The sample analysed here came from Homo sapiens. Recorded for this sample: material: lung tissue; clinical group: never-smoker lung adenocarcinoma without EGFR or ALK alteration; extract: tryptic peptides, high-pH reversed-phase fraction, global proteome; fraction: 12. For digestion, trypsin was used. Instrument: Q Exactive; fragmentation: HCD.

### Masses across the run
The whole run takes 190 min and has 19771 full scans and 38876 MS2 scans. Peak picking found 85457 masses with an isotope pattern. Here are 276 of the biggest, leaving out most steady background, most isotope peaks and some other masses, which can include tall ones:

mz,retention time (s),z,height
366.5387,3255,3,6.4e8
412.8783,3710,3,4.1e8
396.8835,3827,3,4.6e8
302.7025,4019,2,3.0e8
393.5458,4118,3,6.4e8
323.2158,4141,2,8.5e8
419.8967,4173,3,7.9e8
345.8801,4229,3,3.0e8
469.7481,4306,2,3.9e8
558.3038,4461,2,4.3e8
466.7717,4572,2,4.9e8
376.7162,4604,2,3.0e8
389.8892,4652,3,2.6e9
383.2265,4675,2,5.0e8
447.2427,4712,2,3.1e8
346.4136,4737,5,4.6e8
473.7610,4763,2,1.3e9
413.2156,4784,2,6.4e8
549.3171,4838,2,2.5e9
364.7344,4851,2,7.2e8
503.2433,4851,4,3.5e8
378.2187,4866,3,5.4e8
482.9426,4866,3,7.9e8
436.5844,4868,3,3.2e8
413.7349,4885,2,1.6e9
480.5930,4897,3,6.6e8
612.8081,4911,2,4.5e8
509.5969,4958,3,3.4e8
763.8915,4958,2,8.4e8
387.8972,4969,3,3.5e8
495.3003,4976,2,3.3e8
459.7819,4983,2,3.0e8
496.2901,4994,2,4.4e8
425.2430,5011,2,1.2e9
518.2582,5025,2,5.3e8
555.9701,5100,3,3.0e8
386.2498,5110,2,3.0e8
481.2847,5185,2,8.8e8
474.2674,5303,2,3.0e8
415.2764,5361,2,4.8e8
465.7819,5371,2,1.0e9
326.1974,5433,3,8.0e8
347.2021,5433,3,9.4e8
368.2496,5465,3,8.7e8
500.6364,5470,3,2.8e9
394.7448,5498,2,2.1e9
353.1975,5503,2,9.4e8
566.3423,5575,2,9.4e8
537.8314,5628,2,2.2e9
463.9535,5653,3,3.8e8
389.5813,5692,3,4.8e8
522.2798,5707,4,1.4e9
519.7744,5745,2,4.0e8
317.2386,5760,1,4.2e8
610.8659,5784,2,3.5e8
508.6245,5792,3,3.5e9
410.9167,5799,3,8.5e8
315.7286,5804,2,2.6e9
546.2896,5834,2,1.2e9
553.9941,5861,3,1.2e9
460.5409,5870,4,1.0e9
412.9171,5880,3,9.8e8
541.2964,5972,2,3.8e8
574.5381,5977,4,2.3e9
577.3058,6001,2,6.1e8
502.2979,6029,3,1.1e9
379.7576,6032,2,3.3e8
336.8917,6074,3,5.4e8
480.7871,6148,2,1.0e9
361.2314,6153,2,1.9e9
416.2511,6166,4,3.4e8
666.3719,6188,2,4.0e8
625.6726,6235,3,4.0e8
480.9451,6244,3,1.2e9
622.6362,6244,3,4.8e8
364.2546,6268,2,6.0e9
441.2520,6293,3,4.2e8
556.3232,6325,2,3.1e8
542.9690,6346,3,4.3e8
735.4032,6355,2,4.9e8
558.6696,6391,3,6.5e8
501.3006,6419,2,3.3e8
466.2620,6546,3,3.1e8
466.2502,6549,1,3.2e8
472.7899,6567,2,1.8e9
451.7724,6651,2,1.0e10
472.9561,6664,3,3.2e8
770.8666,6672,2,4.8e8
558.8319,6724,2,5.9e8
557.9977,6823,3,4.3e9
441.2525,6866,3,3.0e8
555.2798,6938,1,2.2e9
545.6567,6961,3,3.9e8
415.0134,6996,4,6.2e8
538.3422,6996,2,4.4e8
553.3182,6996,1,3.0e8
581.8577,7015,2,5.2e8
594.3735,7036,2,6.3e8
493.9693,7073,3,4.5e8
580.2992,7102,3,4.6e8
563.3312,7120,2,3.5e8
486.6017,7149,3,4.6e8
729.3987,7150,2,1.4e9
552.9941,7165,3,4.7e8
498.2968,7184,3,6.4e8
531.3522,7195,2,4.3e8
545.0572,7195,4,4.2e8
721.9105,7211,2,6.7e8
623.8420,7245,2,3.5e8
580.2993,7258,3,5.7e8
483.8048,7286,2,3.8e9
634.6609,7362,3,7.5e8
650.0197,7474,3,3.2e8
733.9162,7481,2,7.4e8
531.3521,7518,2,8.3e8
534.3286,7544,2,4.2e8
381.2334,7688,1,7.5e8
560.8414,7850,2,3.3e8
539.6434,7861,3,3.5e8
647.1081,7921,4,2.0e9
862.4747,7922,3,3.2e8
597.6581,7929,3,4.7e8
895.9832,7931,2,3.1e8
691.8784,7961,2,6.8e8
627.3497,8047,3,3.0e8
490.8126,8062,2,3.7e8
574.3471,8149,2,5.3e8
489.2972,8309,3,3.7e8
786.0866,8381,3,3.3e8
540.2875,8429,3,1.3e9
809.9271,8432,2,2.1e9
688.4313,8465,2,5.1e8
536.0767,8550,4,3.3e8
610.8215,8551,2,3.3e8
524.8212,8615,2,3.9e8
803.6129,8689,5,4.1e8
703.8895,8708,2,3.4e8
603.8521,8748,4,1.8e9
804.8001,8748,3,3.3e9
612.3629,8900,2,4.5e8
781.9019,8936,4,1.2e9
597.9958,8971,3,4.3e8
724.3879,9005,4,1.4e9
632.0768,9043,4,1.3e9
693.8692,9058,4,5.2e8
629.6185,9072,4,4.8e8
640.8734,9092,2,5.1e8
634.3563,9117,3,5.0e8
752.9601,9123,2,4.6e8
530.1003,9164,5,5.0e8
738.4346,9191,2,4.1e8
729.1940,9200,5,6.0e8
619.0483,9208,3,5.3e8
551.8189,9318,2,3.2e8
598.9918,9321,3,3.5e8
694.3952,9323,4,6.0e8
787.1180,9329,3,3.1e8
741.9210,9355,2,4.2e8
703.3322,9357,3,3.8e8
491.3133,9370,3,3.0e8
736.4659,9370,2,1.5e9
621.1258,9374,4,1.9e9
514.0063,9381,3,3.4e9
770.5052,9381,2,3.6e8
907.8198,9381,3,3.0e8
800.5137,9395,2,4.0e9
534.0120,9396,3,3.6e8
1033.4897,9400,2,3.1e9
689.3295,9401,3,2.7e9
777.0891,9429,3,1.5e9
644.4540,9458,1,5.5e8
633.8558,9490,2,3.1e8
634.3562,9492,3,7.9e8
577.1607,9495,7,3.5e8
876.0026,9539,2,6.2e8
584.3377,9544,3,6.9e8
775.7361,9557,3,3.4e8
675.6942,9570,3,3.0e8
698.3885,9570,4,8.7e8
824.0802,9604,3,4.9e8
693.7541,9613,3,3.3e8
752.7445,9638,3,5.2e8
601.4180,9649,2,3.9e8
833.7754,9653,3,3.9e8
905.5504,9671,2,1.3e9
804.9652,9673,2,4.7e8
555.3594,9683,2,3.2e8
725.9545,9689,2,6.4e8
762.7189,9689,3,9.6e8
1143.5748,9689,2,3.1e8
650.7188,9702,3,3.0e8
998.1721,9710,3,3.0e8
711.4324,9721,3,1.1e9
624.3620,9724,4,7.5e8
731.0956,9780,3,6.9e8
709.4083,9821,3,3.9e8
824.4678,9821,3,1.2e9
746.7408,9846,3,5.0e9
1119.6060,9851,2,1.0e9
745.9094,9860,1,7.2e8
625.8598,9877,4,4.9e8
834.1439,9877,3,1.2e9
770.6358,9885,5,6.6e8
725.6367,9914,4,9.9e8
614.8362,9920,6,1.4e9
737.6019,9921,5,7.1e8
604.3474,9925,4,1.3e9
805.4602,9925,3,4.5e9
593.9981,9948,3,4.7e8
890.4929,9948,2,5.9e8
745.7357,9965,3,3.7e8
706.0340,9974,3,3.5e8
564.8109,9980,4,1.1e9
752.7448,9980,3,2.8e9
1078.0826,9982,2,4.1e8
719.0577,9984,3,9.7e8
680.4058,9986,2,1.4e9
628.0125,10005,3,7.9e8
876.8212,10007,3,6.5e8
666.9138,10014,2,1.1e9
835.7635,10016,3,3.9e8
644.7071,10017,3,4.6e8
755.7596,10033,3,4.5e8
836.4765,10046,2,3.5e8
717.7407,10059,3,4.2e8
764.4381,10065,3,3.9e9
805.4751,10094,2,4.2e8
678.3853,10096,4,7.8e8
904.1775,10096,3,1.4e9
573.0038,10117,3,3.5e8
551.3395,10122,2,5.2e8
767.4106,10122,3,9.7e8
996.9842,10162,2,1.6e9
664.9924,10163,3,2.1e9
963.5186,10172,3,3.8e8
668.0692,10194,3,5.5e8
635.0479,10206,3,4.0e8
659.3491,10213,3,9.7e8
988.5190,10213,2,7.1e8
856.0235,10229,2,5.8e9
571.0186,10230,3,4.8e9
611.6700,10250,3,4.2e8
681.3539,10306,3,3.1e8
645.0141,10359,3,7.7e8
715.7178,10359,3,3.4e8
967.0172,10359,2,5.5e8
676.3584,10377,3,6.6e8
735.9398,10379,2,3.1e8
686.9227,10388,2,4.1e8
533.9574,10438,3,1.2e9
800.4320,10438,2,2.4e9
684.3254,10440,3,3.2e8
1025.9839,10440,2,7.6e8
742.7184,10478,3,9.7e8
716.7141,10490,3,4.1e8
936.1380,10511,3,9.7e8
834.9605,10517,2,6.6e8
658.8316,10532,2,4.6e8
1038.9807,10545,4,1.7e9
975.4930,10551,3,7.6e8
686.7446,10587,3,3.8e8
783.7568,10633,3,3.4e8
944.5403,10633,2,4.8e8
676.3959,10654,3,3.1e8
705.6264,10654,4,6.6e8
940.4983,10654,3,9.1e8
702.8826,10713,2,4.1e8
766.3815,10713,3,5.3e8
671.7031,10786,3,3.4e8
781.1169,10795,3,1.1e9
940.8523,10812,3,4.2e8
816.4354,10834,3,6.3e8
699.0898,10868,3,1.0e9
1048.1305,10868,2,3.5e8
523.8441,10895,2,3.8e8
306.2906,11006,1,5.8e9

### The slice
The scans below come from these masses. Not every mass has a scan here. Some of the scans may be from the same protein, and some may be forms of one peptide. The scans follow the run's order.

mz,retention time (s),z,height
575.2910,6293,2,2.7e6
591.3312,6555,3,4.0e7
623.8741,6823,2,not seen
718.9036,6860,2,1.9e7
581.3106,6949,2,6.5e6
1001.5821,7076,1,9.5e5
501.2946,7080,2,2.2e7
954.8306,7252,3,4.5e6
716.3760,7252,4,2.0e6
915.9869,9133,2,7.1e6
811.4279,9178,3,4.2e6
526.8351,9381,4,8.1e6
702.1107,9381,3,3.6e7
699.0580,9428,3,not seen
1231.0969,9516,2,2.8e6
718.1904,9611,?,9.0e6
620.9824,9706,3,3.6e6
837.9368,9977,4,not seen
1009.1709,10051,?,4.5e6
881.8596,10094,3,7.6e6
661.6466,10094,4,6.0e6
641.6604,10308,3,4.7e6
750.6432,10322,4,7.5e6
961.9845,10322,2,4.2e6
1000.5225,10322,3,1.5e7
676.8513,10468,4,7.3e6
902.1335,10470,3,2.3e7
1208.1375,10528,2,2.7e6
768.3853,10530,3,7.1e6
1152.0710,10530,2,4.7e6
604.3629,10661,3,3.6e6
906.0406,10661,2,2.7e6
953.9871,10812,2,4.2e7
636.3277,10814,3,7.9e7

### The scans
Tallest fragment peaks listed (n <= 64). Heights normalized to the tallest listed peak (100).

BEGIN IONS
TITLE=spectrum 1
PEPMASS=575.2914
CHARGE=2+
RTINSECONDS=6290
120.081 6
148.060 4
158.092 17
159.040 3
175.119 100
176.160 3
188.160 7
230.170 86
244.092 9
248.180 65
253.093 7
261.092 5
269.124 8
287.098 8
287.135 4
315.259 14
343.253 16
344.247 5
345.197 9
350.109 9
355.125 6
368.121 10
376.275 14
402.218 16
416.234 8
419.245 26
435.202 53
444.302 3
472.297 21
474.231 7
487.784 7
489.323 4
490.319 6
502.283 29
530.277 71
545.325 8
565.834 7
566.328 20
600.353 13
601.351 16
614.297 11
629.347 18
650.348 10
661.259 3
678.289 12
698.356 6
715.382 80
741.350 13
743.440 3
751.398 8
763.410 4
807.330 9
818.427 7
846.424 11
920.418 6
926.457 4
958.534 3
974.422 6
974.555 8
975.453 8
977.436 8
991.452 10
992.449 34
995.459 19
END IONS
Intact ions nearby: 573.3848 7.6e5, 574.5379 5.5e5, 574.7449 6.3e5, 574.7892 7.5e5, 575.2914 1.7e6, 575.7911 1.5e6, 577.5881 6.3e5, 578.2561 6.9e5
Interpreted peaks:
175.119  y1
435.202  y3
678.289  y5
807.330  y6
343.253  b1
472.297  b2
600.353  b3
715.382  b4
846.424  b5
158.092  y1-NH3
287.135  y2-NH3
661.259  y5-NH3
698.356  b4-NH3
315.259  a1
444.302  a2
818.427  a5
230.170  tag ion
Peptide call: [TMT6plex]-LEQDMER (very high, 99%)
Protein: Zinc finger CCCH domain-containing protein 15 (ZC3H15, Q8WU90)

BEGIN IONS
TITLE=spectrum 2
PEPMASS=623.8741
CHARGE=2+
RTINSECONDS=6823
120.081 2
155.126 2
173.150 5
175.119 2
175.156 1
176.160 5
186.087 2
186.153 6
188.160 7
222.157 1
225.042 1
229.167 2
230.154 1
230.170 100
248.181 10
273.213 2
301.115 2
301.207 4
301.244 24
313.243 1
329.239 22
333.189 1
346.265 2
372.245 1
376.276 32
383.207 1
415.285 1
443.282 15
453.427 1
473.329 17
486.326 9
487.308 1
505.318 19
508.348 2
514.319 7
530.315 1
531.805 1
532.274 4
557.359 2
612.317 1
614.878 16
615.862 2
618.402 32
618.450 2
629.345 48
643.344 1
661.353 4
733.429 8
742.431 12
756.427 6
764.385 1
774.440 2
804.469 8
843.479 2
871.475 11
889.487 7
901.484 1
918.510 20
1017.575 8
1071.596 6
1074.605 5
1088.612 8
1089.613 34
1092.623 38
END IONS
Interpreted peaks:
376.276  y1
505.318  y2
618.402  y3
733.429  y4
804.469  y5
918.510  y6
329.239  b1
443.282  b2
514.319  b3
629.345  b4
742.431  b5
871.475  b6
487.308  y2-H2O
901.484  y6-NH3
612.317  b4-NH3
301.244  a1
415.285  a2
486.326  a3
843.479  a6
186.087  int(NA)
301.115  int(NAD)
230.170  tag ion
Peptide call: [TMT6plex]-VNADIEK[TMT6plex] (very high, 99%)
Protein: Sterol-4-alpha-carboxylate 3-dehydrogenase, decarboxylating (NSDHL, Q15738)

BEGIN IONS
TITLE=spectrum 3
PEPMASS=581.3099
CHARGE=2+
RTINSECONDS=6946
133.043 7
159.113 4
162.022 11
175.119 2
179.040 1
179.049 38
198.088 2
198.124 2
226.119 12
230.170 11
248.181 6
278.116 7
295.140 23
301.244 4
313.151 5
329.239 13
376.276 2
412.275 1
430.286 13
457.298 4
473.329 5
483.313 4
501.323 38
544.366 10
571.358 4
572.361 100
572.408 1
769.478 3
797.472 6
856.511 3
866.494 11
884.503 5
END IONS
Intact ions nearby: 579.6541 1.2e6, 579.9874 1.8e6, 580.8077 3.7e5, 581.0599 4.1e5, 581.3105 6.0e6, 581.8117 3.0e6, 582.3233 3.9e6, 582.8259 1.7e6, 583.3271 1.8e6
Interpreted peaks:
179.049  y1
278.116  y2
329.239  b1
430.286  b2
501.323  b3
572.361  b4
797.472  b6
884.503  b7
412.275  b2-H2O
483.313  b3-H2O
866.494  b7-H2O
301.244  a1
473.329  a3
544.366  a4
769.478  a6
856.511  a7
198.124  int(PQ-CO)
226.119  int(PQ)
295.140  int(PQS-H2O)
313.151  int(PQS)
133.043  immonium C(cam)
230.170  tag ion
Peptide call: [TMT6plex]-VTAAPQSVC[Carbamidomethyl] (very high, 99%)
Protein: Alpha-2-macroglobulin (A2M, P01023)

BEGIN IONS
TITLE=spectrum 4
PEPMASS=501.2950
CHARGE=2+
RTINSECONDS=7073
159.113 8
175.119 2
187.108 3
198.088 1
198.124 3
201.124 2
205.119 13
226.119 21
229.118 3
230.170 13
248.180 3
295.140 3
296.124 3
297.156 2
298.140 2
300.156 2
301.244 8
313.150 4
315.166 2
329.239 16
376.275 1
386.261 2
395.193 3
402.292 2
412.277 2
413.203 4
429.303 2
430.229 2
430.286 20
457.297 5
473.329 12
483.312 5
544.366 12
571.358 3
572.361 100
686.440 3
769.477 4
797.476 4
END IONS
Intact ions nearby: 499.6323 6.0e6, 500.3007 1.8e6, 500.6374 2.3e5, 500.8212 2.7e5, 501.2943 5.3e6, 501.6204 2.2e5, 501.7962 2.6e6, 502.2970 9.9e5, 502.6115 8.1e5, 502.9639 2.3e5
Against scan 3, the neutral mass is about 160.03 Da lighter. The peaks in common include that scan's b1, b2, b4 and b6.
Interpreted peaks:
205.119  y2
430.229  y4
329.239  b1
430.286  b2
572.361  b4
797.476  b6
187.108  y2-H2O
315.166  y3-H2O
413.203  y4-NH3
412.277  b2-H2O
483.312  b3-H2O
301.244  a1
402.292  a2
473.329  a3
544.366  a4
769.477  a6
198.124  int(PQ-CO)
226.119  int(PQ)
295.140  int(PQS-H2O)
297.156  int(APQ)
313.150  int(PQS)
230.170  tag ion
Peptide call: [TMT6plex]-VTAAPQSV (high, 90%)
Protein: Alpha-2-macroglobulin (A2M, P01023)

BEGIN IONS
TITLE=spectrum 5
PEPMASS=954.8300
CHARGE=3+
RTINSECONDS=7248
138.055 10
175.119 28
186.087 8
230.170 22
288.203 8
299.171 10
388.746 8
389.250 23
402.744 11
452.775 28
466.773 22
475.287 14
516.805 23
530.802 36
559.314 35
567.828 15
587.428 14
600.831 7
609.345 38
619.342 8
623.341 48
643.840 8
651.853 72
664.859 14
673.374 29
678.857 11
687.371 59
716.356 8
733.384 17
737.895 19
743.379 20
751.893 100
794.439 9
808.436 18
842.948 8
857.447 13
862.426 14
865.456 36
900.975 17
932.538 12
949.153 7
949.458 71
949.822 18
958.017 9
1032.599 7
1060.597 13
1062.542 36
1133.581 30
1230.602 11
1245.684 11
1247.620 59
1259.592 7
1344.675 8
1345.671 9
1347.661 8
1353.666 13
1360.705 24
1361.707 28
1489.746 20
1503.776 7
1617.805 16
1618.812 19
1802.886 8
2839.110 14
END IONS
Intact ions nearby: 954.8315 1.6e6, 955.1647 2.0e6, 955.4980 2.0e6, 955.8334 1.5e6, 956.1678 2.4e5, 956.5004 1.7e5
Interpreted peaks:
175.119  y1
288.203  y2
389.250  y3
619.342  y5
733.384  y6
862.426  y7
949.458  y8
1062.542  y9
1133.581  y10
1247.620  y11
1360.705  y12
1489.746  y13
1617.805  y15
1802.886  y17
587.428  b1
402.744  b3(2+)
932.538  b4
466.773  b4(2+)
1060.597  b5
530.802  b5(2+)
559.314  b6(2+)
1245.684  b7
623.341  b7(2+)
651.853  b8(2+)
687.371  b9(2+)
751.893  b10(2+)
808.436  b11(2+)
865.456  b12(2+)
900.975  b13(2+)
1344.675  b21(2+)
716.356  y6-NH3
1230.602  y11-NH3
678.857  b9-NH3(2+)
743.379  b10-NH3(2+)
1032.599  a5
949.153  p-NH3(3+)
186.087  int(QG)
299.171  int(INA)
230.170  tag ion
1361.707  y12+i
1618.812  y15+i
Peptide call: [TMT6plex]-K[TMT6plex]GC[Carbamidomethyl]QQGQGAEINAISENTETLR (very high, 99%)
Protein: Thrombospondin-2 (THBS2, P35442)

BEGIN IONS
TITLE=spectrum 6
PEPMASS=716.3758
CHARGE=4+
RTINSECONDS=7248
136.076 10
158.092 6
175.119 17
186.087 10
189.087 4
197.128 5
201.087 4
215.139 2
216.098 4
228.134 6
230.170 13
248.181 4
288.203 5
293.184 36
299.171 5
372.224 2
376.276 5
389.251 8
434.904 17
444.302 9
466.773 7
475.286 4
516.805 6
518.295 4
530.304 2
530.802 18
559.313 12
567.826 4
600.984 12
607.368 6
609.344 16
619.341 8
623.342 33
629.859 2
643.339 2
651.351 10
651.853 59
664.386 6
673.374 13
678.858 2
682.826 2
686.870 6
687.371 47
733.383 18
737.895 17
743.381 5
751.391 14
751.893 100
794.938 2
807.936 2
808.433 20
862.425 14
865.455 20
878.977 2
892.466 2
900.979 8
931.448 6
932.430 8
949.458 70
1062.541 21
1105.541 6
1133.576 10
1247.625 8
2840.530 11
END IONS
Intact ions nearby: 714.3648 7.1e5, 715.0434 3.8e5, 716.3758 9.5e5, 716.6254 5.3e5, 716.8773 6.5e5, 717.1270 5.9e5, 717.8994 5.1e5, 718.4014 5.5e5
Same neutral mass as scan 5, at another charge and at about the same time. Shared peaks include scan 5's y3, y5, y6, y7, y8, y9, y10 and y11.
Interpreted peaks:
175.119  y1
288.203  y2
389.251  y3
518.295  y4
619.341  y5
733.383  y6
862.425  y7
949.458  y8
1062.541  y9
1133.576  y10
1247.625  y11
466.773  b4(2+)
530.802  b5(2+)
559.313  b6(2+)
623.342  b7(2+)
651.853  b8(2+)
687.371  b9(2+)
751.893  b10(2+)
808.433  b11(2+)
865.455  b12(2+)
900.979  b13(2+)
158.092  y1-NH3
372.224  y3-NH3
931.448  y8-H2O
932.430  y8-NH3
643.339  b8-NH3(2+)
678.858  b9-NH3(2+)
743.381  b10-NH3(2+)
892.466  b13-NH3(2+)
186.087  int(QG)
197.128  int(TL-H2O)
201.087  int(AE)
215.139  int(TL)
216.098  int(NT)
228.134  int(IN)
299.171  int(INA)
230.170  tag ion
Peptide call: [TMT6plex]-K[TMT6plex]GC[Carbamidomethyl]QQGQGAEINAISENTETLR (very high, 99%)
Protein: Thrombospondin-2 (THBS2, P35442)

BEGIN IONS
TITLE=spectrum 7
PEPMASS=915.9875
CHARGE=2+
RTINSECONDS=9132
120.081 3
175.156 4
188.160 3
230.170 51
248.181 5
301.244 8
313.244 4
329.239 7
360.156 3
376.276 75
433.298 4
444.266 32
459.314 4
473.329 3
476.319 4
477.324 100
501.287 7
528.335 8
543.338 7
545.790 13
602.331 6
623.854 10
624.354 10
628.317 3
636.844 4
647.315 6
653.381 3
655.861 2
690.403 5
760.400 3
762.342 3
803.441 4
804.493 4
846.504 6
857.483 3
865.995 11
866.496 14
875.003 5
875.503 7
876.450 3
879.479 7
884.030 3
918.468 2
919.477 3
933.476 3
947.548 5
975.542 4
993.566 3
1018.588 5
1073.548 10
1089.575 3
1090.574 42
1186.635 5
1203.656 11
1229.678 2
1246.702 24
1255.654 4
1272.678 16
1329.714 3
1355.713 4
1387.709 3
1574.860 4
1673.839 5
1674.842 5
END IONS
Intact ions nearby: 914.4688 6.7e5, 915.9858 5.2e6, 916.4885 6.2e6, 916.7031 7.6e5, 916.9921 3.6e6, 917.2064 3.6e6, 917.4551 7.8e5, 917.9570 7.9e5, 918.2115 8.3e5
Interpreted peaks:
376.276  y1
477.324  y2
628.317  y3
1387.709  y9
329.239  b1
444.266  b2
543.338  b3
690.403  b4
846.504  b5
975.542  b6
1090.574  b7
545.790  b7(2+)
1203.656  b8
602.331  b8(2+)
459.314  y2-H2O
1073.548  b7-NH3
1186.635  b8-NH3
301.244  a1
947.548  a6
120.081  immonium F
230.170  tag ion
Peptide call: [TMT6plex]-VDVFREDLC[Trioxidation]TK[TMT6plex] (high, 90%)
Protein: Proteasome activator complex subunit 1 (PSME1, Q06323)

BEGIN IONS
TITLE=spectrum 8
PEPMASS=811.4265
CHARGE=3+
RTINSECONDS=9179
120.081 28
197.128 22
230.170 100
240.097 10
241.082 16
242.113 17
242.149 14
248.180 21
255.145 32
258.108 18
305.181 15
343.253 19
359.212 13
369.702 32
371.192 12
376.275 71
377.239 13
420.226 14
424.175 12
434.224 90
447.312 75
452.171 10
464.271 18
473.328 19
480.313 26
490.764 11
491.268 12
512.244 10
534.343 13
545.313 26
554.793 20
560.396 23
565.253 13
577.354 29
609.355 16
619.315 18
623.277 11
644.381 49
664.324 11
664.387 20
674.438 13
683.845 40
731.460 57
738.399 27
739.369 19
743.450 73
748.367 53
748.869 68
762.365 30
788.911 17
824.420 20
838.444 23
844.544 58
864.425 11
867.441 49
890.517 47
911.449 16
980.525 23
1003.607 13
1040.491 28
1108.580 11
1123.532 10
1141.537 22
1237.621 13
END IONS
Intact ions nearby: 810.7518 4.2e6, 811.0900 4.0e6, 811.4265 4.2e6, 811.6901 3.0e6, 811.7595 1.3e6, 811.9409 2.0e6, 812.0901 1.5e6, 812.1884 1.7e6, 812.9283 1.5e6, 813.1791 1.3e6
Interpreted peaks:
376.275  y1
447.312  y2
560.396  y3
674.438  y4
731.460  y5
844.544  y6
377.239  b1
464.271  b2
577.354  b3
664.387  b4
824.420  b5
911.449  b6
1040.491  b7
1141.537  b8
1123.532  b8-H2O
120.081  immonium F
230.170  tag ion
Peptide call: [TMT6plex]-FSLSC[Carbamidomethyl]SETLM[Oxidation]GELGNIAK[TMT6plex] as its M+1 isotope (very high, 99%)
Protein: Guanine deaminase (GDA, Q9Y2T3)

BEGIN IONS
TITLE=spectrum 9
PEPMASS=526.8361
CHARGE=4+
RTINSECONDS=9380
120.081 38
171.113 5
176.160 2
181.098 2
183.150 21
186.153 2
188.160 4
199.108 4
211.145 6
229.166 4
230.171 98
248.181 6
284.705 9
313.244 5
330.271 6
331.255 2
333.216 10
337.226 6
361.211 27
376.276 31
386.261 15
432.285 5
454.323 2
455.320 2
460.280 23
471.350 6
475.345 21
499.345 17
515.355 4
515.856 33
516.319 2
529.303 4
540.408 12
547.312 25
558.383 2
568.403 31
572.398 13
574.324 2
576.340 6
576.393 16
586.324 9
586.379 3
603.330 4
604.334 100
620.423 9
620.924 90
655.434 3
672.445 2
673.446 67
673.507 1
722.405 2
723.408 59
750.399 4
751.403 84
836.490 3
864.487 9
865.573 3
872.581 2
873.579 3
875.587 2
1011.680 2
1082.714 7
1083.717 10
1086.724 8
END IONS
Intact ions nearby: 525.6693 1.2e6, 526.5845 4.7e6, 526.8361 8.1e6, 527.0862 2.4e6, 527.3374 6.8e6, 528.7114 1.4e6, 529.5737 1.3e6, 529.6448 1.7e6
Interpreted peaks:
376.276  y1
475.345  y2
576.393  y3
673.446  y4
337.226  y4(2+)
515.856  y5(2+)
572.398  y6(2+)
620.924  y7(2+)
361.211  b1
460.280  b2
547.312  b3
604.334  b4
751.403  b5
864.487  b6
558.383  y3-H2O
655.434  y4-H2O
529.303  b3-H2O
586.324  b4-H2O
333.216  a1
432.285  a2
576.340  a4
723.408  a5
836.490  a6
171.113  int(PT-CO)
181.098  int(PT-H2O)
183.150  int(IP-CO)
199.108  int(PT)
211.145  int(IP)
455.320  int(K[TMT6plex]P)
471.350  int(LK[TMT6plex])
568.403  int(PLK[TMT6plex])
865.573  int(PLK[TMT6plex]PTV)
120.081  immonium F
230.171  tag ion
Peptide call: [TMT6plex]-MVSGFIPLK[TMT6plex]PTVK[TMT6plex] (very high, 99%)
Protein: Alpha-2-macroglobulin (A2M, P01023) (or a close relative)

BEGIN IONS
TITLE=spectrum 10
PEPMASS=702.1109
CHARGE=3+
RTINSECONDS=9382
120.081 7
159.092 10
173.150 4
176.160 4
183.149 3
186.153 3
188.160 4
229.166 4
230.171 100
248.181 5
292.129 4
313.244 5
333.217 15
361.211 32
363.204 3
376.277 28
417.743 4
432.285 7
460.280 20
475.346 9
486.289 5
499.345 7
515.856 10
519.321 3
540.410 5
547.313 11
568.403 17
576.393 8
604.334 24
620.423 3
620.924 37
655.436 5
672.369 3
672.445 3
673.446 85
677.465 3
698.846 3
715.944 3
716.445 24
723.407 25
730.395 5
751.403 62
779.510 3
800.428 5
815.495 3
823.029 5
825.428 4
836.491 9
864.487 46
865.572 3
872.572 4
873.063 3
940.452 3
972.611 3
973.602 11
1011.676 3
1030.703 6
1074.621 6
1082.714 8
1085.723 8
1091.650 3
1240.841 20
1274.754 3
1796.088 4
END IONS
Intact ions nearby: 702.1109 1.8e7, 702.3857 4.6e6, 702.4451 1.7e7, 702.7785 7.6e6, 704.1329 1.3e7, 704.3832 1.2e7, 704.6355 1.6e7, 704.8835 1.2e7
Same neutral mass as scan 9, at another charge and at about the same time. The peaks in common include that scan's b5, b6, y1, y2, y3, y4, y5(2+) and y7(2+).
Interpreted peaks:
376.277  y1
475.346  y2
576.393  y3
673.446  y4
1030.703  y5
515.856  y5(2+)
1240.841  y7
620.924  y7(2+)
677.465  y8(2+)
779.510  y10(2+)
823.029  y11(2+)
361.211  b1
460.280  b2
547.313  b3
604.334  b4
751.403  b5
864.487  b6
1074.621  b8
716.445  b9(2+)
815.495  b11(2+)
655.436  y4-H2O
333.217  a1
432.285  a2
519.321  a3
723.407  a5
836.491  a6
292.129  int(SGF)
568.403  int(PLK[TMT6plex])
865.572  int(PLK[TMT6plex]PTV)
120.081  immonium F
230.171  tag ion
Peptide call: [TMT6plex]-MVSGFIPLK[TMT6plex]PTVK[TMT6plex] (very high, 99%)
Protein: Alpha-2-macroglobulin (A2M, P01023) (or a close relative)

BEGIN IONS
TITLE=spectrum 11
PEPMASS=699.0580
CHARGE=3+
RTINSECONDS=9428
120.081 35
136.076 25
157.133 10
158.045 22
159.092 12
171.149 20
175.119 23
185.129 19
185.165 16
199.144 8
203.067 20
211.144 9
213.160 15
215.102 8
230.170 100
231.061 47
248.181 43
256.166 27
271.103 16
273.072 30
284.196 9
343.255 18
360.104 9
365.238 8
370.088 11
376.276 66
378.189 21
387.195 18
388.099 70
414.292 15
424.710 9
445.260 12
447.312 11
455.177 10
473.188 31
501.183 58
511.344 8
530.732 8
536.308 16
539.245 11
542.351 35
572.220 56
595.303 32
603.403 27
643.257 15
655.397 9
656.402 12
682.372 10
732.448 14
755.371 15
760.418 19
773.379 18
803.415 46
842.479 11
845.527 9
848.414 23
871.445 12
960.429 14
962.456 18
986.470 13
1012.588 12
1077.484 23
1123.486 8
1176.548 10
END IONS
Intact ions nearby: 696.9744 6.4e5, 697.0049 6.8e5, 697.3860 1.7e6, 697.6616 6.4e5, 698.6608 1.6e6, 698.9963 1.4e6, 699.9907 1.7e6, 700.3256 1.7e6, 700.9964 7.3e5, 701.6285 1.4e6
Interpreted peaks:
376.276  y1
603.403  y4
732.448  y5
845.527  y6
343.255  b1
414.292  b2
542.351  b3
760.418  b4
871.445  b5-NH3
120.081  immonium F
159.092  immonium W
230.170  tag ion
Peptide call: [TMT6plex]-IAQW[Dioxidation]QSFQLEGGLK[TMT6plex] (high, 90%)
Protein: Alpha-2-macroglobulin (A2M, P01023)

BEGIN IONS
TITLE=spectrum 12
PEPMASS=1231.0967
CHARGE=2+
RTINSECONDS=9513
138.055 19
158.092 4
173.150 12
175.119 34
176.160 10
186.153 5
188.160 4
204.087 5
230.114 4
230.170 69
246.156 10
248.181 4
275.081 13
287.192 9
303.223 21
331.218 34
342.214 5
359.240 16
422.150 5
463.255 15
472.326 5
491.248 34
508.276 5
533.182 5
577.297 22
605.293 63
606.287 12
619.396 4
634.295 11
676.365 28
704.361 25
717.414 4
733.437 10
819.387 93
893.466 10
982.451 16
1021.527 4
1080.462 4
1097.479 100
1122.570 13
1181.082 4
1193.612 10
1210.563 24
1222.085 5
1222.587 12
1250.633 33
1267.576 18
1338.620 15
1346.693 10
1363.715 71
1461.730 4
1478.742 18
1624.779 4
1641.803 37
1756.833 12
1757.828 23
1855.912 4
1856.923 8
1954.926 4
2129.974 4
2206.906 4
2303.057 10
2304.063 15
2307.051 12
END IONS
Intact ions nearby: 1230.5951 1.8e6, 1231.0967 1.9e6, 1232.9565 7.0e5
Interpreted peaks:
175.119  y1
246.156  y2
359.240  y3
472.326  y4
619.396  y5
733.437  y6
893.466  y7
1021.527  y8
1122.570  y9
1193.612  y10
1250.633  y11
1363.715  y12
1478.742  y13
1641.803  y14
1756.833  y15
1855.912  y16
2129.974  y18
331.218  b1
491.248  b2
605.293  b3
704.361  b4
819.387  b5
982.451  b6
1097.479  b7
1210.563  b8
1267.576  b9
1338.620  b10
158.092  y1-NH3
342.214  y3-NH3
1346.693  y12-NH3
1624.779  y14-NH3
303.223  a1
463.255  a2
577.297  a3
676.365  a4
1222.085  p-NH3(2+)
230.114  int(TQ)
275.081  int(C[Carbamidomethyl]N)
422.150  int(C[Carbamidomethyl]NF)
230.170  tag ion
1222.587  p-NH3(2+)+i
1757.828  y15+i
1856.923  y16+i
Peptide call: [TMT6plex]-TC[Carbamidomethyl]NVDYDIGATQC[Carbamidomethyl]NFILAR as its M+1 isotope (very high, 99%)
Protein: Adipocyte enhancer-binding protein 1 (AEBP1, Q8IUX7)

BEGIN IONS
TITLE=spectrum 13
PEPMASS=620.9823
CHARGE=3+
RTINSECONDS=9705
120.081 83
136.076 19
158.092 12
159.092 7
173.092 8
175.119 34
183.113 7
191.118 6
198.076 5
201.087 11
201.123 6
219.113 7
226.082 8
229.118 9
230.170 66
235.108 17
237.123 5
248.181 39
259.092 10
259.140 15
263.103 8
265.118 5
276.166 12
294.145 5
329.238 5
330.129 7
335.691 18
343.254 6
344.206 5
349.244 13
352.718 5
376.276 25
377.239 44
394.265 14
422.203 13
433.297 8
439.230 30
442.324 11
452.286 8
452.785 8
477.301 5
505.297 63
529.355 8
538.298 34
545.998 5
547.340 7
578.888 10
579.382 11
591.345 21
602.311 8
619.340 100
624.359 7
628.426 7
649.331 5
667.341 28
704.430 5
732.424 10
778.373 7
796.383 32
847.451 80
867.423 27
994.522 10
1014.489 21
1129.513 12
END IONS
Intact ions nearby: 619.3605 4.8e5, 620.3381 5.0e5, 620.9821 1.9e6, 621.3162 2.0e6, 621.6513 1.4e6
Interpreted peaks:
175.119  y1
276.166  y2
439.230  y3
538.298  y4
667.341  y5
796.383  y6
867.423  y7
1014.489  y8
1129.513  y9
377.239  b1
505.297  b2
619.340  b3
732.424  b4
847.451  b5
994.522  b6
158.092  y1-NH3
259.140  y2-NH3
422.203  y3-NH3
649.331  y5-H2O
778.373  y6-H2O
602.311  b3-NH3
349.244  a1
477.301  a2
591.345  a3
704.430  a4
173.092  int(AE-CO)
191.118  int(FA-CO)
201.087  int(AE)
201.123  int(ID-CO)
219.113  int(FA)
229.118  int(ID)
235.108  int(DF-CO)
237.123  int(YT-CO)
259.092  int(EE)
263.103  int(DF)
265.118  int(YT)
330.129  int(AEE)
120.081  immonium F
136.076  immonium Y
230.170  tag ion
Peptide call: [TMT6plex]-FQNIDFAEEVYTR (very high, 99%)
Protein: Guanine deaminase (GDA, Q9Y2T3)

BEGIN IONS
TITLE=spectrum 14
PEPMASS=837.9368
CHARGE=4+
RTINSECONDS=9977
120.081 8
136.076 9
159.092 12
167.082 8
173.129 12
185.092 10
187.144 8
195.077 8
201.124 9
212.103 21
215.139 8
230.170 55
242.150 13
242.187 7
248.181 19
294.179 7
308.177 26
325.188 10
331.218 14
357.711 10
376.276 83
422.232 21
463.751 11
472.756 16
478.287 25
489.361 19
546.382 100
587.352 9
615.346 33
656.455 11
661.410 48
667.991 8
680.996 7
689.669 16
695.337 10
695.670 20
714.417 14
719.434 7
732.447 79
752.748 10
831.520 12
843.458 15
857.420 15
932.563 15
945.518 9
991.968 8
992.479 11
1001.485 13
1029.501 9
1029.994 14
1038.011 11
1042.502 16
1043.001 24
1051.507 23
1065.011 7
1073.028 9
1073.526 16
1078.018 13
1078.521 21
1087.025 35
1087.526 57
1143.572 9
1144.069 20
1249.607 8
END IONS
Interpreted peaks:
376.276  y1
489.361  y2
546.382  y3
661.410  y4
732.447  y5
831.520  y6
932.563  y7
331.218  b1
478.287  b2
615.346  b3
308.177  b3(2+)
714.417  b4
357.711  b4(2+)
843.458  b5
422.232  b5(2+)
472.756  b6(2+)
857.420  b12(2+)
1051.507  b15(2+)
1087.025  b16(2+)
1143.572  b17(2+)
463.751  b6-H2O(2+)
1042.502  b15-H2O(2+)
1043.001  b15-NH3(2+)
1078.018  b16-H2O(2+)
1078.521  b16-NH3(2+)
1249.607  b19-H2O(2+)
587.352  a3
173.129  int(TV-CO)
201.124  int(TV)
120.081  immonium F
159.092  immonium W
230.170  tag ion
1087.526  b16(2+)+i
1144.069  b17(2+)+i
Peptide call: [TMT6plex]-TFHVETPEEREEWTTAIQ[Deamidated]TVADGLK[TMT6plex] as its M+2 isotope (low, 55%); [TMT6plex]-TFHVETPEEREEWTTAIQTVADGLK[TMT6plex] as its M+3 isotope (very low, 35%)
Protein: RAC-alpha serine/threonine-protein kinase (AKT1, P31749)

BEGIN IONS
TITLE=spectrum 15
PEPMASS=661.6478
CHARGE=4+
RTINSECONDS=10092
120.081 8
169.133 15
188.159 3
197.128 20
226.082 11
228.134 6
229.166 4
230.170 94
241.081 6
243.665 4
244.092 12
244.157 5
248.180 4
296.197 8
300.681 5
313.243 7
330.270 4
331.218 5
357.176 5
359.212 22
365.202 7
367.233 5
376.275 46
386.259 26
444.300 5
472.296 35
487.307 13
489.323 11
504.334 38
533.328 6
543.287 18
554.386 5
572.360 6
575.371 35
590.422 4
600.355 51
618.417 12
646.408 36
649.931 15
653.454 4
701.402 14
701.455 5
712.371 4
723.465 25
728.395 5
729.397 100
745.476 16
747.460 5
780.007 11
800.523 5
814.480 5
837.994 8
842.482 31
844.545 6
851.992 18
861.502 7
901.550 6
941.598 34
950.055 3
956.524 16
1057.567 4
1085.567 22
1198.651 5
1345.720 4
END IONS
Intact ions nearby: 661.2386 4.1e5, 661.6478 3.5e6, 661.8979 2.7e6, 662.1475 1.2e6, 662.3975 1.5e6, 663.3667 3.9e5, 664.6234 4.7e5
Interpreted peaks:
376.275  y1
504.334  y2
575.371  y3
646.408  y4
745.476  y5
844.545  y6
941.598  y7
649.931  y8(2+)
723.465  y9(2+)
780.007  y10(2+)
901.550  y12(2+)
359.212  b1
472.296  b2
600.355  b3
729.397  b4
842.482  b5
956.524  b6
1085.567  b7
1198.651  b8
1345.720  b9
851.992  b10(2+)
950.055  b12(2+)
487.307  y2-NH3
244.157  y2-NH3(2+)
712.371  b4-NH3
331.218  a1
444.300  a2
572.360  a3
701.402  a4
1057.567  a7
169.133  int(PV-CO)
197.128  int(PV)
226.082  int(NE-H2O)
228.134  int(LN)
244.092  int(NE)
296.197  int(PVV)
357.176  int(ELN)
367.233  int(PVVA)
554.386  int(K[TMT6plex]PV)
618.417  int(LFK[TMT6plex])
653.454  int(K[TMT6plex]PVV)
701.455  int(FK[TMT6plex]PV)
747.460  int(ELFK[TMT6plex])
120.081  immonium F
230.170  tag ion
Peptide call: [TMT6plex]-ELQELNELFK[TMT6plex]PVVAAQK[TMT6plex] (very high, 99%)
Protein: Zinc finger CCCH domain-containing protein 15 (ZC3H15, Q8WU90)

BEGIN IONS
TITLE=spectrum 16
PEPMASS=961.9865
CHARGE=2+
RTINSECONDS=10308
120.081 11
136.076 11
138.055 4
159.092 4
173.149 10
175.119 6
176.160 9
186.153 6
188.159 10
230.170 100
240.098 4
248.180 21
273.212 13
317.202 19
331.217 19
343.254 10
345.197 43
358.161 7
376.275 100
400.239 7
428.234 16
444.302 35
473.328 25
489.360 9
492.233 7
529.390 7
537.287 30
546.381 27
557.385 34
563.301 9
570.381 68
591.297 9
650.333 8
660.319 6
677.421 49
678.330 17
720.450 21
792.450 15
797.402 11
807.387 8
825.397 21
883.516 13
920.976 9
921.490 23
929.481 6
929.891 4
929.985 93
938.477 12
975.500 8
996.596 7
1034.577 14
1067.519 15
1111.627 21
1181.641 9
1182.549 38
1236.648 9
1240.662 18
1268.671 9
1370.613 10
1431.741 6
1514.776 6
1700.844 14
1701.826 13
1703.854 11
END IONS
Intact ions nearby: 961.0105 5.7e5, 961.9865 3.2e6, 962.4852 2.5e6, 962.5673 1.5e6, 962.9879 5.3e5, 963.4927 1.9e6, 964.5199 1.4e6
Interpreted peaks:
376.275  y1
489.360  y2
546.381  y3
677.421  y4
792.450  y5
921.490  y6
1034.577  y7
1181.641  y8
1268.671  y9
1431.741  y10
345.197  b1
492.233  b2
1514.776  y11-CH4SO
428.234  b2-CH4SO
591.297  b3-CH4SO
678.330  b4-CH4SO
825.397  b5-CH4SO
938.477  b6-CH4SO
1067.519  b7-CH4SO
1182.549  b8-CH4SO
1370.613  b10-CH4SO
317.202  a1
929.985  p-CH4SO(2+)
358.161  int(LED)
120.081  immonium F
136.076  immonium Y
230.170  tag ion
Peptide call: [TMT6plex]-DM[Oxidation]YSFLEDMGLK[TMT6plex] (very high, 99%)
Protein: Alpha-2-macroglobulin (A2M, P01023)

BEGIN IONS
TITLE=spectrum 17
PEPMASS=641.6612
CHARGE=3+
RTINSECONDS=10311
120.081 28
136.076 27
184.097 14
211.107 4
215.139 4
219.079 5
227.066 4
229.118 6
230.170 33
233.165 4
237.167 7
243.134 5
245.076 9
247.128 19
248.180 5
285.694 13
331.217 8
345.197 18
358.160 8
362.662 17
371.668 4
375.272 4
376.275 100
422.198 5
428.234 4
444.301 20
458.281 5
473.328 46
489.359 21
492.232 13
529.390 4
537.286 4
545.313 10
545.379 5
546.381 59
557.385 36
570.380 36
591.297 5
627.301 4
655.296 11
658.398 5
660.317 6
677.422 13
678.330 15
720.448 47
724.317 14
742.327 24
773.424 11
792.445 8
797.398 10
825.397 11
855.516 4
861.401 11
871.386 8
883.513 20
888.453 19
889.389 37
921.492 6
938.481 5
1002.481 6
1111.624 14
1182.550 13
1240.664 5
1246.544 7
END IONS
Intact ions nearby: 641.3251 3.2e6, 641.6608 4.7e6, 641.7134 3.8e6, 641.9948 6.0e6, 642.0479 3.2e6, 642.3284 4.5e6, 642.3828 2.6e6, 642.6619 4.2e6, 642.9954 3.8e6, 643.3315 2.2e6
The same neutral mass as scan 16, in a different charge state and at about the same time. Shared peaks include that scan's b1, b2, y1, y2, y3, y4, y5 and y6.
Interpreted peaks:
376.275  y1
489.359  y2
546.381  y3
677.422  y4
792.445  y5
921.492  y6
345.197  b1
492.232  b2
655.296  b3
742.327  b4
889.389  b5
1002.481  b6
1246.544  b8
428.234  b2-CH4SO
591.297  b3-CH4SO
678.330  b4-CH4SO
724.317  b4-H2O
825.397  b5-CH4SO
871.386  b5-H2O
938.481  b6-CH4SO
1182.550  b8-CH4SO
627.301  a3
861.401  a5
215.139  int(LE-CO)
227.066  int(ED-H2O)
243.134  int(LE)
245.076  int(ED)
358.160  int(LED)
120.081  immonium F
136.076  immonium Y
230.170  tag ion
Peptide call: [TMT6plex]-DM[Oxidation]YSFLEDMGLK[TMT6plex] (very high, 99%)
Protein: Alpha-2-macroglobulin (A2M, P01023)
Probably mixed in: [TMT6plex]-TLIYYLDEIPPK[TMT6plex] (3+, m/z 641.71): b2 444.301, y2 473.328, b3 557.385, y3 570.380, b4 720.448, b5 883.513, b7 1111.624, b8 1240.664

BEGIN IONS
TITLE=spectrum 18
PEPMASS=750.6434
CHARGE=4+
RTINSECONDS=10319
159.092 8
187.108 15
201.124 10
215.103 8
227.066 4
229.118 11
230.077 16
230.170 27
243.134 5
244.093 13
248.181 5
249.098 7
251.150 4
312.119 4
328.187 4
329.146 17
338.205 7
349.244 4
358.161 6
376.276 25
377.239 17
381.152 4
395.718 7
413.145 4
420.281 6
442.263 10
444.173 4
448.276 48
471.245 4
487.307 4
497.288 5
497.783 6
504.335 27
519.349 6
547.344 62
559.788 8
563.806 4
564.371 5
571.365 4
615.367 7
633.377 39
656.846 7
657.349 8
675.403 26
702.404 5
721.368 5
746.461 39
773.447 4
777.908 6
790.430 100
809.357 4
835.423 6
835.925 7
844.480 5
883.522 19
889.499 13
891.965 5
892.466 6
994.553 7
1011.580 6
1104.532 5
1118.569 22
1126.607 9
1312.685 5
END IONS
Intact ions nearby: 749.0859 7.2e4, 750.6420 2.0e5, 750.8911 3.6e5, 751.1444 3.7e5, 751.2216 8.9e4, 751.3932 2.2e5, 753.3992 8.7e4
Interpreted peaks:
376.276  y1
504.335  y2
633.377  y3
746.461  y4
883.522  y5
442.263  y5(2+)
1011.580  y6
1126.607  y7
563.806  y7(2+)
1312.685  y8
656.846  y8(2+)
721.368  y9(2+)
777.908  y10(2+)
835.423  y11(2+)
891.965  y12(2+)
377.239  b1
448.276  b2
547.344  b3
675.403  b4
790.430  b5
889.499  b6
1118.569  b8
487.307  y2-NH3
615.367  y3-H2O
994.553  y6-NH3
497.288  y6-H2O(2+)
497.783  y6-NH3(2+)
349.244  a1
420.281  a2
519.349  a3
187.108  int(DV-CO)
201.124  int(LD-CO)
215.103  int(DV)
229.118  int(LD)
230.077  int(ND)
243.134  int(LE)
244.093  int(QD)
251.150  int(HL)
328.187  int(DVL)
329.146  int(DVN)
358.161  int(DLE)
381.152  int(DQH)
444.173  int(DVND)
471.245  int(LDLE)
159.092  immonium W
230.170  tag ion
657.349  y8(2+)+i
835.925  y11(2+)+i
892.466  y12(2+)+i
Peptide call: [TMT6plex]-FAVQDVNDVLDLEWDQHLEQK[TMT6plex] (very high, 99%)
Protein: Nuclear pore complex protein Nup214 (NUP214, P35658)

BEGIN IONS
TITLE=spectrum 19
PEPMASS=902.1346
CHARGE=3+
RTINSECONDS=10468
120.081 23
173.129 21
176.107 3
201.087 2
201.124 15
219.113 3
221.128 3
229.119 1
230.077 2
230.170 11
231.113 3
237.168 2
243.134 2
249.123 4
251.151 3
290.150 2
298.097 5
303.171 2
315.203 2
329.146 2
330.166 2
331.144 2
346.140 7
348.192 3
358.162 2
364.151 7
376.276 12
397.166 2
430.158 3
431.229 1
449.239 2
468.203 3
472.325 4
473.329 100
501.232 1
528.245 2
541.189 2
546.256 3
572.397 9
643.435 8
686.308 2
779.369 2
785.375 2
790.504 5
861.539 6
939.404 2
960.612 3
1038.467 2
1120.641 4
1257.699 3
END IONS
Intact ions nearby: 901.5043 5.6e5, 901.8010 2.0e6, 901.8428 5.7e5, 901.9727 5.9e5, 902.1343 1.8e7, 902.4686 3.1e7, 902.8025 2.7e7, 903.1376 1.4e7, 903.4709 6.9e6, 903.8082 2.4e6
Interpreted peaks:
376.276  y1
473.329  y2
237.168  y2(2+)
572.397  y3
643.435  y4
790.504  y5
861.539  y6
960.612  y7
1120.641  y8
1257.699  y9
201.124  b2
348.192  b3
449.239  b4
431.229  b4-H2O
546.256  b5-H2O
173.129  a2
201.087  int(EA)
219.113  int(AF)
221.128  int(FT-CO)
229.119  int(DL)
230.077  int(ND)
231.113  int(FT-H2O)
243.134  int(LE)
249.123  int(FT)
251.151  int(LH)
290.150  int(AFA)
298.097  int(HC[Carbamidomethyl])
329.146  int(NDV)
330.166  int(TDL)
331.144  int(C[Carbamidomethyl]VA)
346.140  int(FTD-H2O)
358.162  int(DLE)
364.151  int(FTD)
397.166  int(HC[Carbamidomethyl]V)
430.158  int(AEND)
468.203  int(HC[Carbamidomethyl]VA)
120.081  immonium F
230.170  tag ion
Peptide call: SLFTDLEAENDVLHC[Carbamidomethyl]VAFAVPK[TMT6plex] (very high, 99%)
Protein: Alpha-2-macroglobulin (A2M, P01023)

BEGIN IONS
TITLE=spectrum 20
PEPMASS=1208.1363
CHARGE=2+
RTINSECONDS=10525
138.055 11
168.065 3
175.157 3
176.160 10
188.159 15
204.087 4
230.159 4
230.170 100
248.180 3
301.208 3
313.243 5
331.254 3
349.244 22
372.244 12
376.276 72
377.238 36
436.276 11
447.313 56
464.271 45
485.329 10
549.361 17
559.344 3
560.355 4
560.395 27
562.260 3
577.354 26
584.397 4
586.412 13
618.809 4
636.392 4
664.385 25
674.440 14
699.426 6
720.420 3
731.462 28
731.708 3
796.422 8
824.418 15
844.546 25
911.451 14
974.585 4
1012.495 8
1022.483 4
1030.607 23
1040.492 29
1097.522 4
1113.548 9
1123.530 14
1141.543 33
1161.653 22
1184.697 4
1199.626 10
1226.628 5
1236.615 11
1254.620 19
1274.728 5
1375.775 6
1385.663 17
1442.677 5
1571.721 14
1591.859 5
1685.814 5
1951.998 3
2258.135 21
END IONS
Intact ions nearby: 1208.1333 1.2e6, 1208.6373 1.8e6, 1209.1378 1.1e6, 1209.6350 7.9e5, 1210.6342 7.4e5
Interpreted peaks:
376.276  y1
447.313  y2
560.395  y3
674.440  y4
731.462  y5
844.546  y6
1030.607  y8
1161.653  y9
1274.728  y10
1375.775  y11
1591.859  y13
796.422  y13(2+)
1951.998  y16
377.238  b1
464.271  b2
577.354  b3
664.385  b4
824.418  b5
911.451  b6
1040.492  b7
1141.543  b8
1254.620  b9
1385.663  b10
1442.677  b11
1571.721  b12
559.344  b3-H2O
1022.483  b7-H2O
1123.530  b8-H2O
1236.615  b9-H2O
349.244  a1
436.276  a2
549.361  a3
636.392  a4
1012.495  a7
1113.548  a8
1226.628  a9
1199.626  p-NH3(2+)
230.170  tag ion
Peptide call: [TMT6plex]-FSLSC[Carbamidomethyl]SETLMGELGNIAK[TMT6plex] (very high, 99%)
Protein: Guanine deaminase (GDA, Q9Y2T3)

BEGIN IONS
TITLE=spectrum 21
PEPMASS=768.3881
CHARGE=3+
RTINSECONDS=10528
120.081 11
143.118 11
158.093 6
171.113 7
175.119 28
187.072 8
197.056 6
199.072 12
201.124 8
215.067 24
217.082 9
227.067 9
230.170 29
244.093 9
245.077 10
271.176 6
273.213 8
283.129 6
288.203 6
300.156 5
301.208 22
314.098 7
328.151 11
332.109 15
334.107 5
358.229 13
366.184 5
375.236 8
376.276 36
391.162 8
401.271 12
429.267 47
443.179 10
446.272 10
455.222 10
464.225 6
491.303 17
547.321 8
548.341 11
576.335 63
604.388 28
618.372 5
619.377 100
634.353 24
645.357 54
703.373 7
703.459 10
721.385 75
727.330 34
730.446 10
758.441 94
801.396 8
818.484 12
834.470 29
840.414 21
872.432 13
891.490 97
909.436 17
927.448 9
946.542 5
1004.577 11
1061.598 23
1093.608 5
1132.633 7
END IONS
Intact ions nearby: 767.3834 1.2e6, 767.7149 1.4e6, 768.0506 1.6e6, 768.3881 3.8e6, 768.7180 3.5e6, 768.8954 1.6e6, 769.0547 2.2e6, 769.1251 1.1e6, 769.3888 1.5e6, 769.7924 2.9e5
Interpreted peaks:
175.119  y1
288.203  y2
375.236  y3
446.272  y4
547.321  y5
634.353  y6
721.385  y7
834.470  y8
891.490  y9
1004.577  y10
1061.598  y11
1132.633  y12
301.208  b1
358.229  b2
429.267  b3
576.335  b4
727.330  b5
840.414  b6
927.448  b7
158.093  y1-NH3
271.176  y2-NH3
703.373  y7-H2O
909.436  b7-H2O
273.213  a1
401.271  a3
548.341  a4
143.118  int(GL-CO)
171.113  int(GL)
187.072  int(DA)
199.072  int(SE-H2O)
201.124  int(LS)
217.082  int(SE)
227.067  int(ED-H2O)
244.093  int(DAG)
245.077  int(ED)
314.098  int(SED-H2O)
332.109  int(SED)
120.081  immonium F
230.170  tag ion
Peptide call: [TMT6plex]-AGAFC[Trioxidation]LSEDAGLGISSTASLR (high, 90%)
Protein: Alpha-2-macroglobulin (A2M, P01023) (or a close relative)

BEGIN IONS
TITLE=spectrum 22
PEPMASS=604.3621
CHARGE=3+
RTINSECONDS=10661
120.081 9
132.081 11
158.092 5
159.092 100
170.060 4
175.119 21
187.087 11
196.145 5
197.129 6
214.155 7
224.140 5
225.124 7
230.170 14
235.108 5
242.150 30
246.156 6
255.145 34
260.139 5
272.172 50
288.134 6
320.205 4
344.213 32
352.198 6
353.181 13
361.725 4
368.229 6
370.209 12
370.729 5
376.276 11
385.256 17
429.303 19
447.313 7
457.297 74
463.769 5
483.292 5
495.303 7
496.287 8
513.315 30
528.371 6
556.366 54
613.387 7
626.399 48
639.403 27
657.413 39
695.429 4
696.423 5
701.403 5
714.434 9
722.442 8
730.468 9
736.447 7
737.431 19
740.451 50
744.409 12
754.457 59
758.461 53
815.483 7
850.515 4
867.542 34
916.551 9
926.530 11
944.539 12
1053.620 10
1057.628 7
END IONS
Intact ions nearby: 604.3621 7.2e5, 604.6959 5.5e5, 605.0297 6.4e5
Interpreted peaks:
175.119  y1
272.172  y2
385.256  y3
513.315  y4
626.399  y5
754.457  y6
867.542  y7
1053.620  y8
344.213  b1
457.297  b2
556.366  b3
657.413  b4
758.461  b5
944.539  b6
1057.628  b7
158.092  y1-NH3
255.145  y2-NH3
368.229  y3-NH3
495.303  y4-H2O
496.287  y4-NH3
737.431  y6-NH3
850.515  y7-NH3
639.403  b4-H2O
740.451  b5-H2O
926.530  b6-H2O
429.303  a2
528.371  a3
730.468  a5
916.551  a6
214.155  int(LQ-CO)
242.150  int(LQ)
260.139  int(TW-CO)
288.134  int(TW)
370.209  int(QLQ)
483.292  int(LQLQ)
159.092  immonium W
230.170  tag ion
Peptide call: [TMT6plex]-NLVTTWLQLQIPR (very high, 99%)
Protein: Proteasome activator complex subunit 1 (PSME1, Q06323)

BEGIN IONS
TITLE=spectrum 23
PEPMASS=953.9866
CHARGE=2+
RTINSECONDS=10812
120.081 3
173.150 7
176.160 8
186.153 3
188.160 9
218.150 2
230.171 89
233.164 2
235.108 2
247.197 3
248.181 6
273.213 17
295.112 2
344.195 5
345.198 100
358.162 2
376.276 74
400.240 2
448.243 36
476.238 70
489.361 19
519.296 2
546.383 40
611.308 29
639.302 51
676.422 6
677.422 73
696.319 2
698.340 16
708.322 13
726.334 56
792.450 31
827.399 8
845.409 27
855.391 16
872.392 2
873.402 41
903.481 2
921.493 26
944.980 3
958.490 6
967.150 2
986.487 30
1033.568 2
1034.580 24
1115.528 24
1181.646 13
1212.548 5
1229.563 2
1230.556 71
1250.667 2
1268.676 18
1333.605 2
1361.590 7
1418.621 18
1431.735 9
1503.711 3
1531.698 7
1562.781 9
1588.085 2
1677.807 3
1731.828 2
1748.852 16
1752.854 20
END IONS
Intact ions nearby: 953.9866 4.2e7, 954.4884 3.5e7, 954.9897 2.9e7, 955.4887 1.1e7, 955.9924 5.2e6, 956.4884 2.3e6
Relative to scan 16, this peptide measures about 16.00 Da lighter. Recurring here: that scan's y3, y4, y5, y6, y7, y8, y9 and y10. Moved by the same mass: that scan's b2 to 476.238.
Interpreted peaks:
376.276  y1
489.361  y2
546.383  y3
677.422  y4
792.450  y5
921.493  y6
1034.580  y7
1181.646  y8
1268.676  y9
1431.735  y10
1562.781  y11
345.198  b1
476.238  b2
639.302  b3
726.334  b4
873.402  b5
986.487  b6
1115.528  b7
1230.556  b8
1361.590  b9
1418.621  b10
1531.698  b11
903.481  y6-H2O
1250.667  y9-H2O
708.322  b4-H2O
855.391  b5-H2O
1212.548  b8-H2O
448.243  a2
611.308  a3
698.340  a4
845.409  a5
958.490  a6
1333.605  a9
1503.711  a11
944.980  p-H2O(2+)
235.108  int(SF)
295.112  int(MY)
358.162  int(LED)
120.081  immonium F
230.171  tag ion
Peptide call: [TMT6plex]-DMYSFLEDMGLK[TMT6plex] (very high, 99%)
Protein: Alpha-2-macroglobulin (A2M, P01023)

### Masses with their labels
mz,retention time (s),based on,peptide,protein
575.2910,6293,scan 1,[TMT6plex]-LEQDMER,ZC3H15
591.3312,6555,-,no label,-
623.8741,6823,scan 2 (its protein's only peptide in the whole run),[TMT6plex]-VNADIEK[TMT6plex],NSDHL (rests on one peptide)
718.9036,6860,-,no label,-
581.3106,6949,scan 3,[TMT6plex]-VTAAPQSVC[Carbamidomethyl],A2M
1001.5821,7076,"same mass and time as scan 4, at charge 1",[TMT6plex]-VTAAPQSV,A2M
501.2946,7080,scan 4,[TMT6plex]-VTAAPQSV,A2M
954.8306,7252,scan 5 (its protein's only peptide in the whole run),[TMT6plex]-K[TMT6plex]GC[Carbamidomethyl]QQGQGAEINAISENTETLR,THBS2 (rests on one peptide)
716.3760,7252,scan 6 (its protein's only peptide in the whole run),[TMT6plex]-K[TMT6plex]GC[Carbamidomethyl]QQGQGAEINAISENTETLR,THBS2 (rests on one peptide)
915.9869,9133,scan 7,[TMT6plex]-VDVFREDLC[Trioxidation]TK[TMT6plex],PSME1
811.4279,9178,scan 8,[TMT6plex]-FSLSC[Carbamidomethyl]SETLM[Oxidation]GELGNIAK[TMT6plex] as its M+1 isotope,GDA
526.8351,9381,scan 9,[TMT6plex]-MVSGFIPLK[TMT6plex]PTVK[TMT6plex],A2M (or a close relative)
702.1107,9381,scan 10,[TMT6plex]-MVSGFIPLK[TMT6plex]PTVK[TMT6plex],A2M (or a close relative)
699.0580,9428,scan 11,[TMT6plex]-IAQW[Dioxidation]QSFQLEGGLK[TMT6plex],A2M
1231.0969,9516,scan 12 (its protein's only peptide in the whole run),[TMT6plex]-TC[Carbamidomethyl]NVDYDIGATQC[Carbamidomethyl]NFILAR as its M+1 isotope,AEBP1 (rests on one peptide)
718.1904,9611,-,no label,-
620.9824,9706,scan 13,[TMT6plex]-FQNIDFAEEVYTR,GDA
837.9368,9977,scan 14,[TMT6plex]-TFHVETPEEREEWTTAIQ[Deamidated]TVADGLK[TMT6plex] as its M+2 isotope (uncertain),AKT1
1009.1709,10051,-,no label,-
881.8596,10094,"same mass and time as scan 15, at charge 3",[TMT6plex]-ELQELNELFK[TMT6plex]PVVAAQK[TMT6plex],ZC3H15
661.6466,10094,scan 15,[TMT6plex]-ELQELNELFK[TMT6plex]PVVAAQK[TMT6plex],ZC3H15
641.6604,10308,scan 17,[TMT6plex]-DM[Oxidation]YSFLEDMGLK[TMT6plex],A2M
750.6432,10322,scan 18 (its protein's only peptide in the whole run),[TMT6plex]-FAVQDVNDVLDLEWDQHLEQK[TMT6plex],NUP214 (rests on one peptide)
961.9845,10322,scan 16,[TMT6plex]-DM[Oxidation]YSFLEDMGLK[TMT6plex],A2M
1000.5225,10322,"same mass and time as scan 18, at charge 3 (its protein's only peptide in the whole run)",[TMT6plex]-FAVQDVNDVLDLEWDQHLEQK[TMT6plex],NUP214 (rests on one peptide)
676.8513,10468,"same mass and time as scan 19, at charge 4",SLFTDLEAENDVLHC[Carbamidomethyl]VAFAVPK[TMT6plex],A2M
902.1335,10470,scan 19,SLFTDLEAENDVLHC[Carbamidomethyl]VAFAVPK[TMT6plex],A2M
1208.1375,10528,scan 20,[TMT6plex]-FSLSC[Carbamidomethyl]SETLMGELGNIAK[TMT6plex],GDA
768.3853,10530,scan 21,[TMT6plex]-AGAFC[Trioxidation]LSEDAGLGISSTASLR,A2M (or a close relative)
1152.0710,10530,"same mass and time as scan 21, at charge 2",[TMT6plex]-AGAFC[Trioxidation]LSEDAGLGISSTASLR,A2M (or a close relative)
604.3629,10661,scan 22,[TMT6plex]-NLVTTWLQLQIPR,PSME1
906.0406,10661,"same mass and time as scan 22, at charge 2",[TMT6plex]-NLVTTWLQLQIPR,PSME1
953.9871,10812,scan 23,[TMT6plex]-DMYSFLEDMGLK[TMT6plex],A2M
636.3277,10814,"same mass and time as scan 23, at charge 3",[TMT6plex]-DMYSFLEDMGLK[TMT6plex],A2M

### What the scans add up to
- Scans 1 and 15: 2 peptides of Zinc finger CCCH domain-containing protein 15 (ZC3H15, Q8WU90). These scans cover residues 77-93 and 270-276 of its 426 residues.
- Scans 3, 4, 9, 10, 11, 16, 17, 19, 21 and 23: 7 peptides of Alpha-2-macroglobulin (A2M, P01023). These scans cover residues 72-93, 175-188, 587-595, 665-676, 767-787 and 1385-1397 of its 1474 residues. 2 of the peptides could also come from a close relative.
- Scans 7 and 22: 2 peptides of Proteasome activator complex subunit 1 (PSME1, Q06323). These scans cover residues 14-24 and 129-141 of its 249 residues.
- Scans 8, 13 and 20: 2 peptides of Guanine deaminase (GDA, Q9Y2T3). These scans cover residues 114-126 and 214-231 of its 454 residues.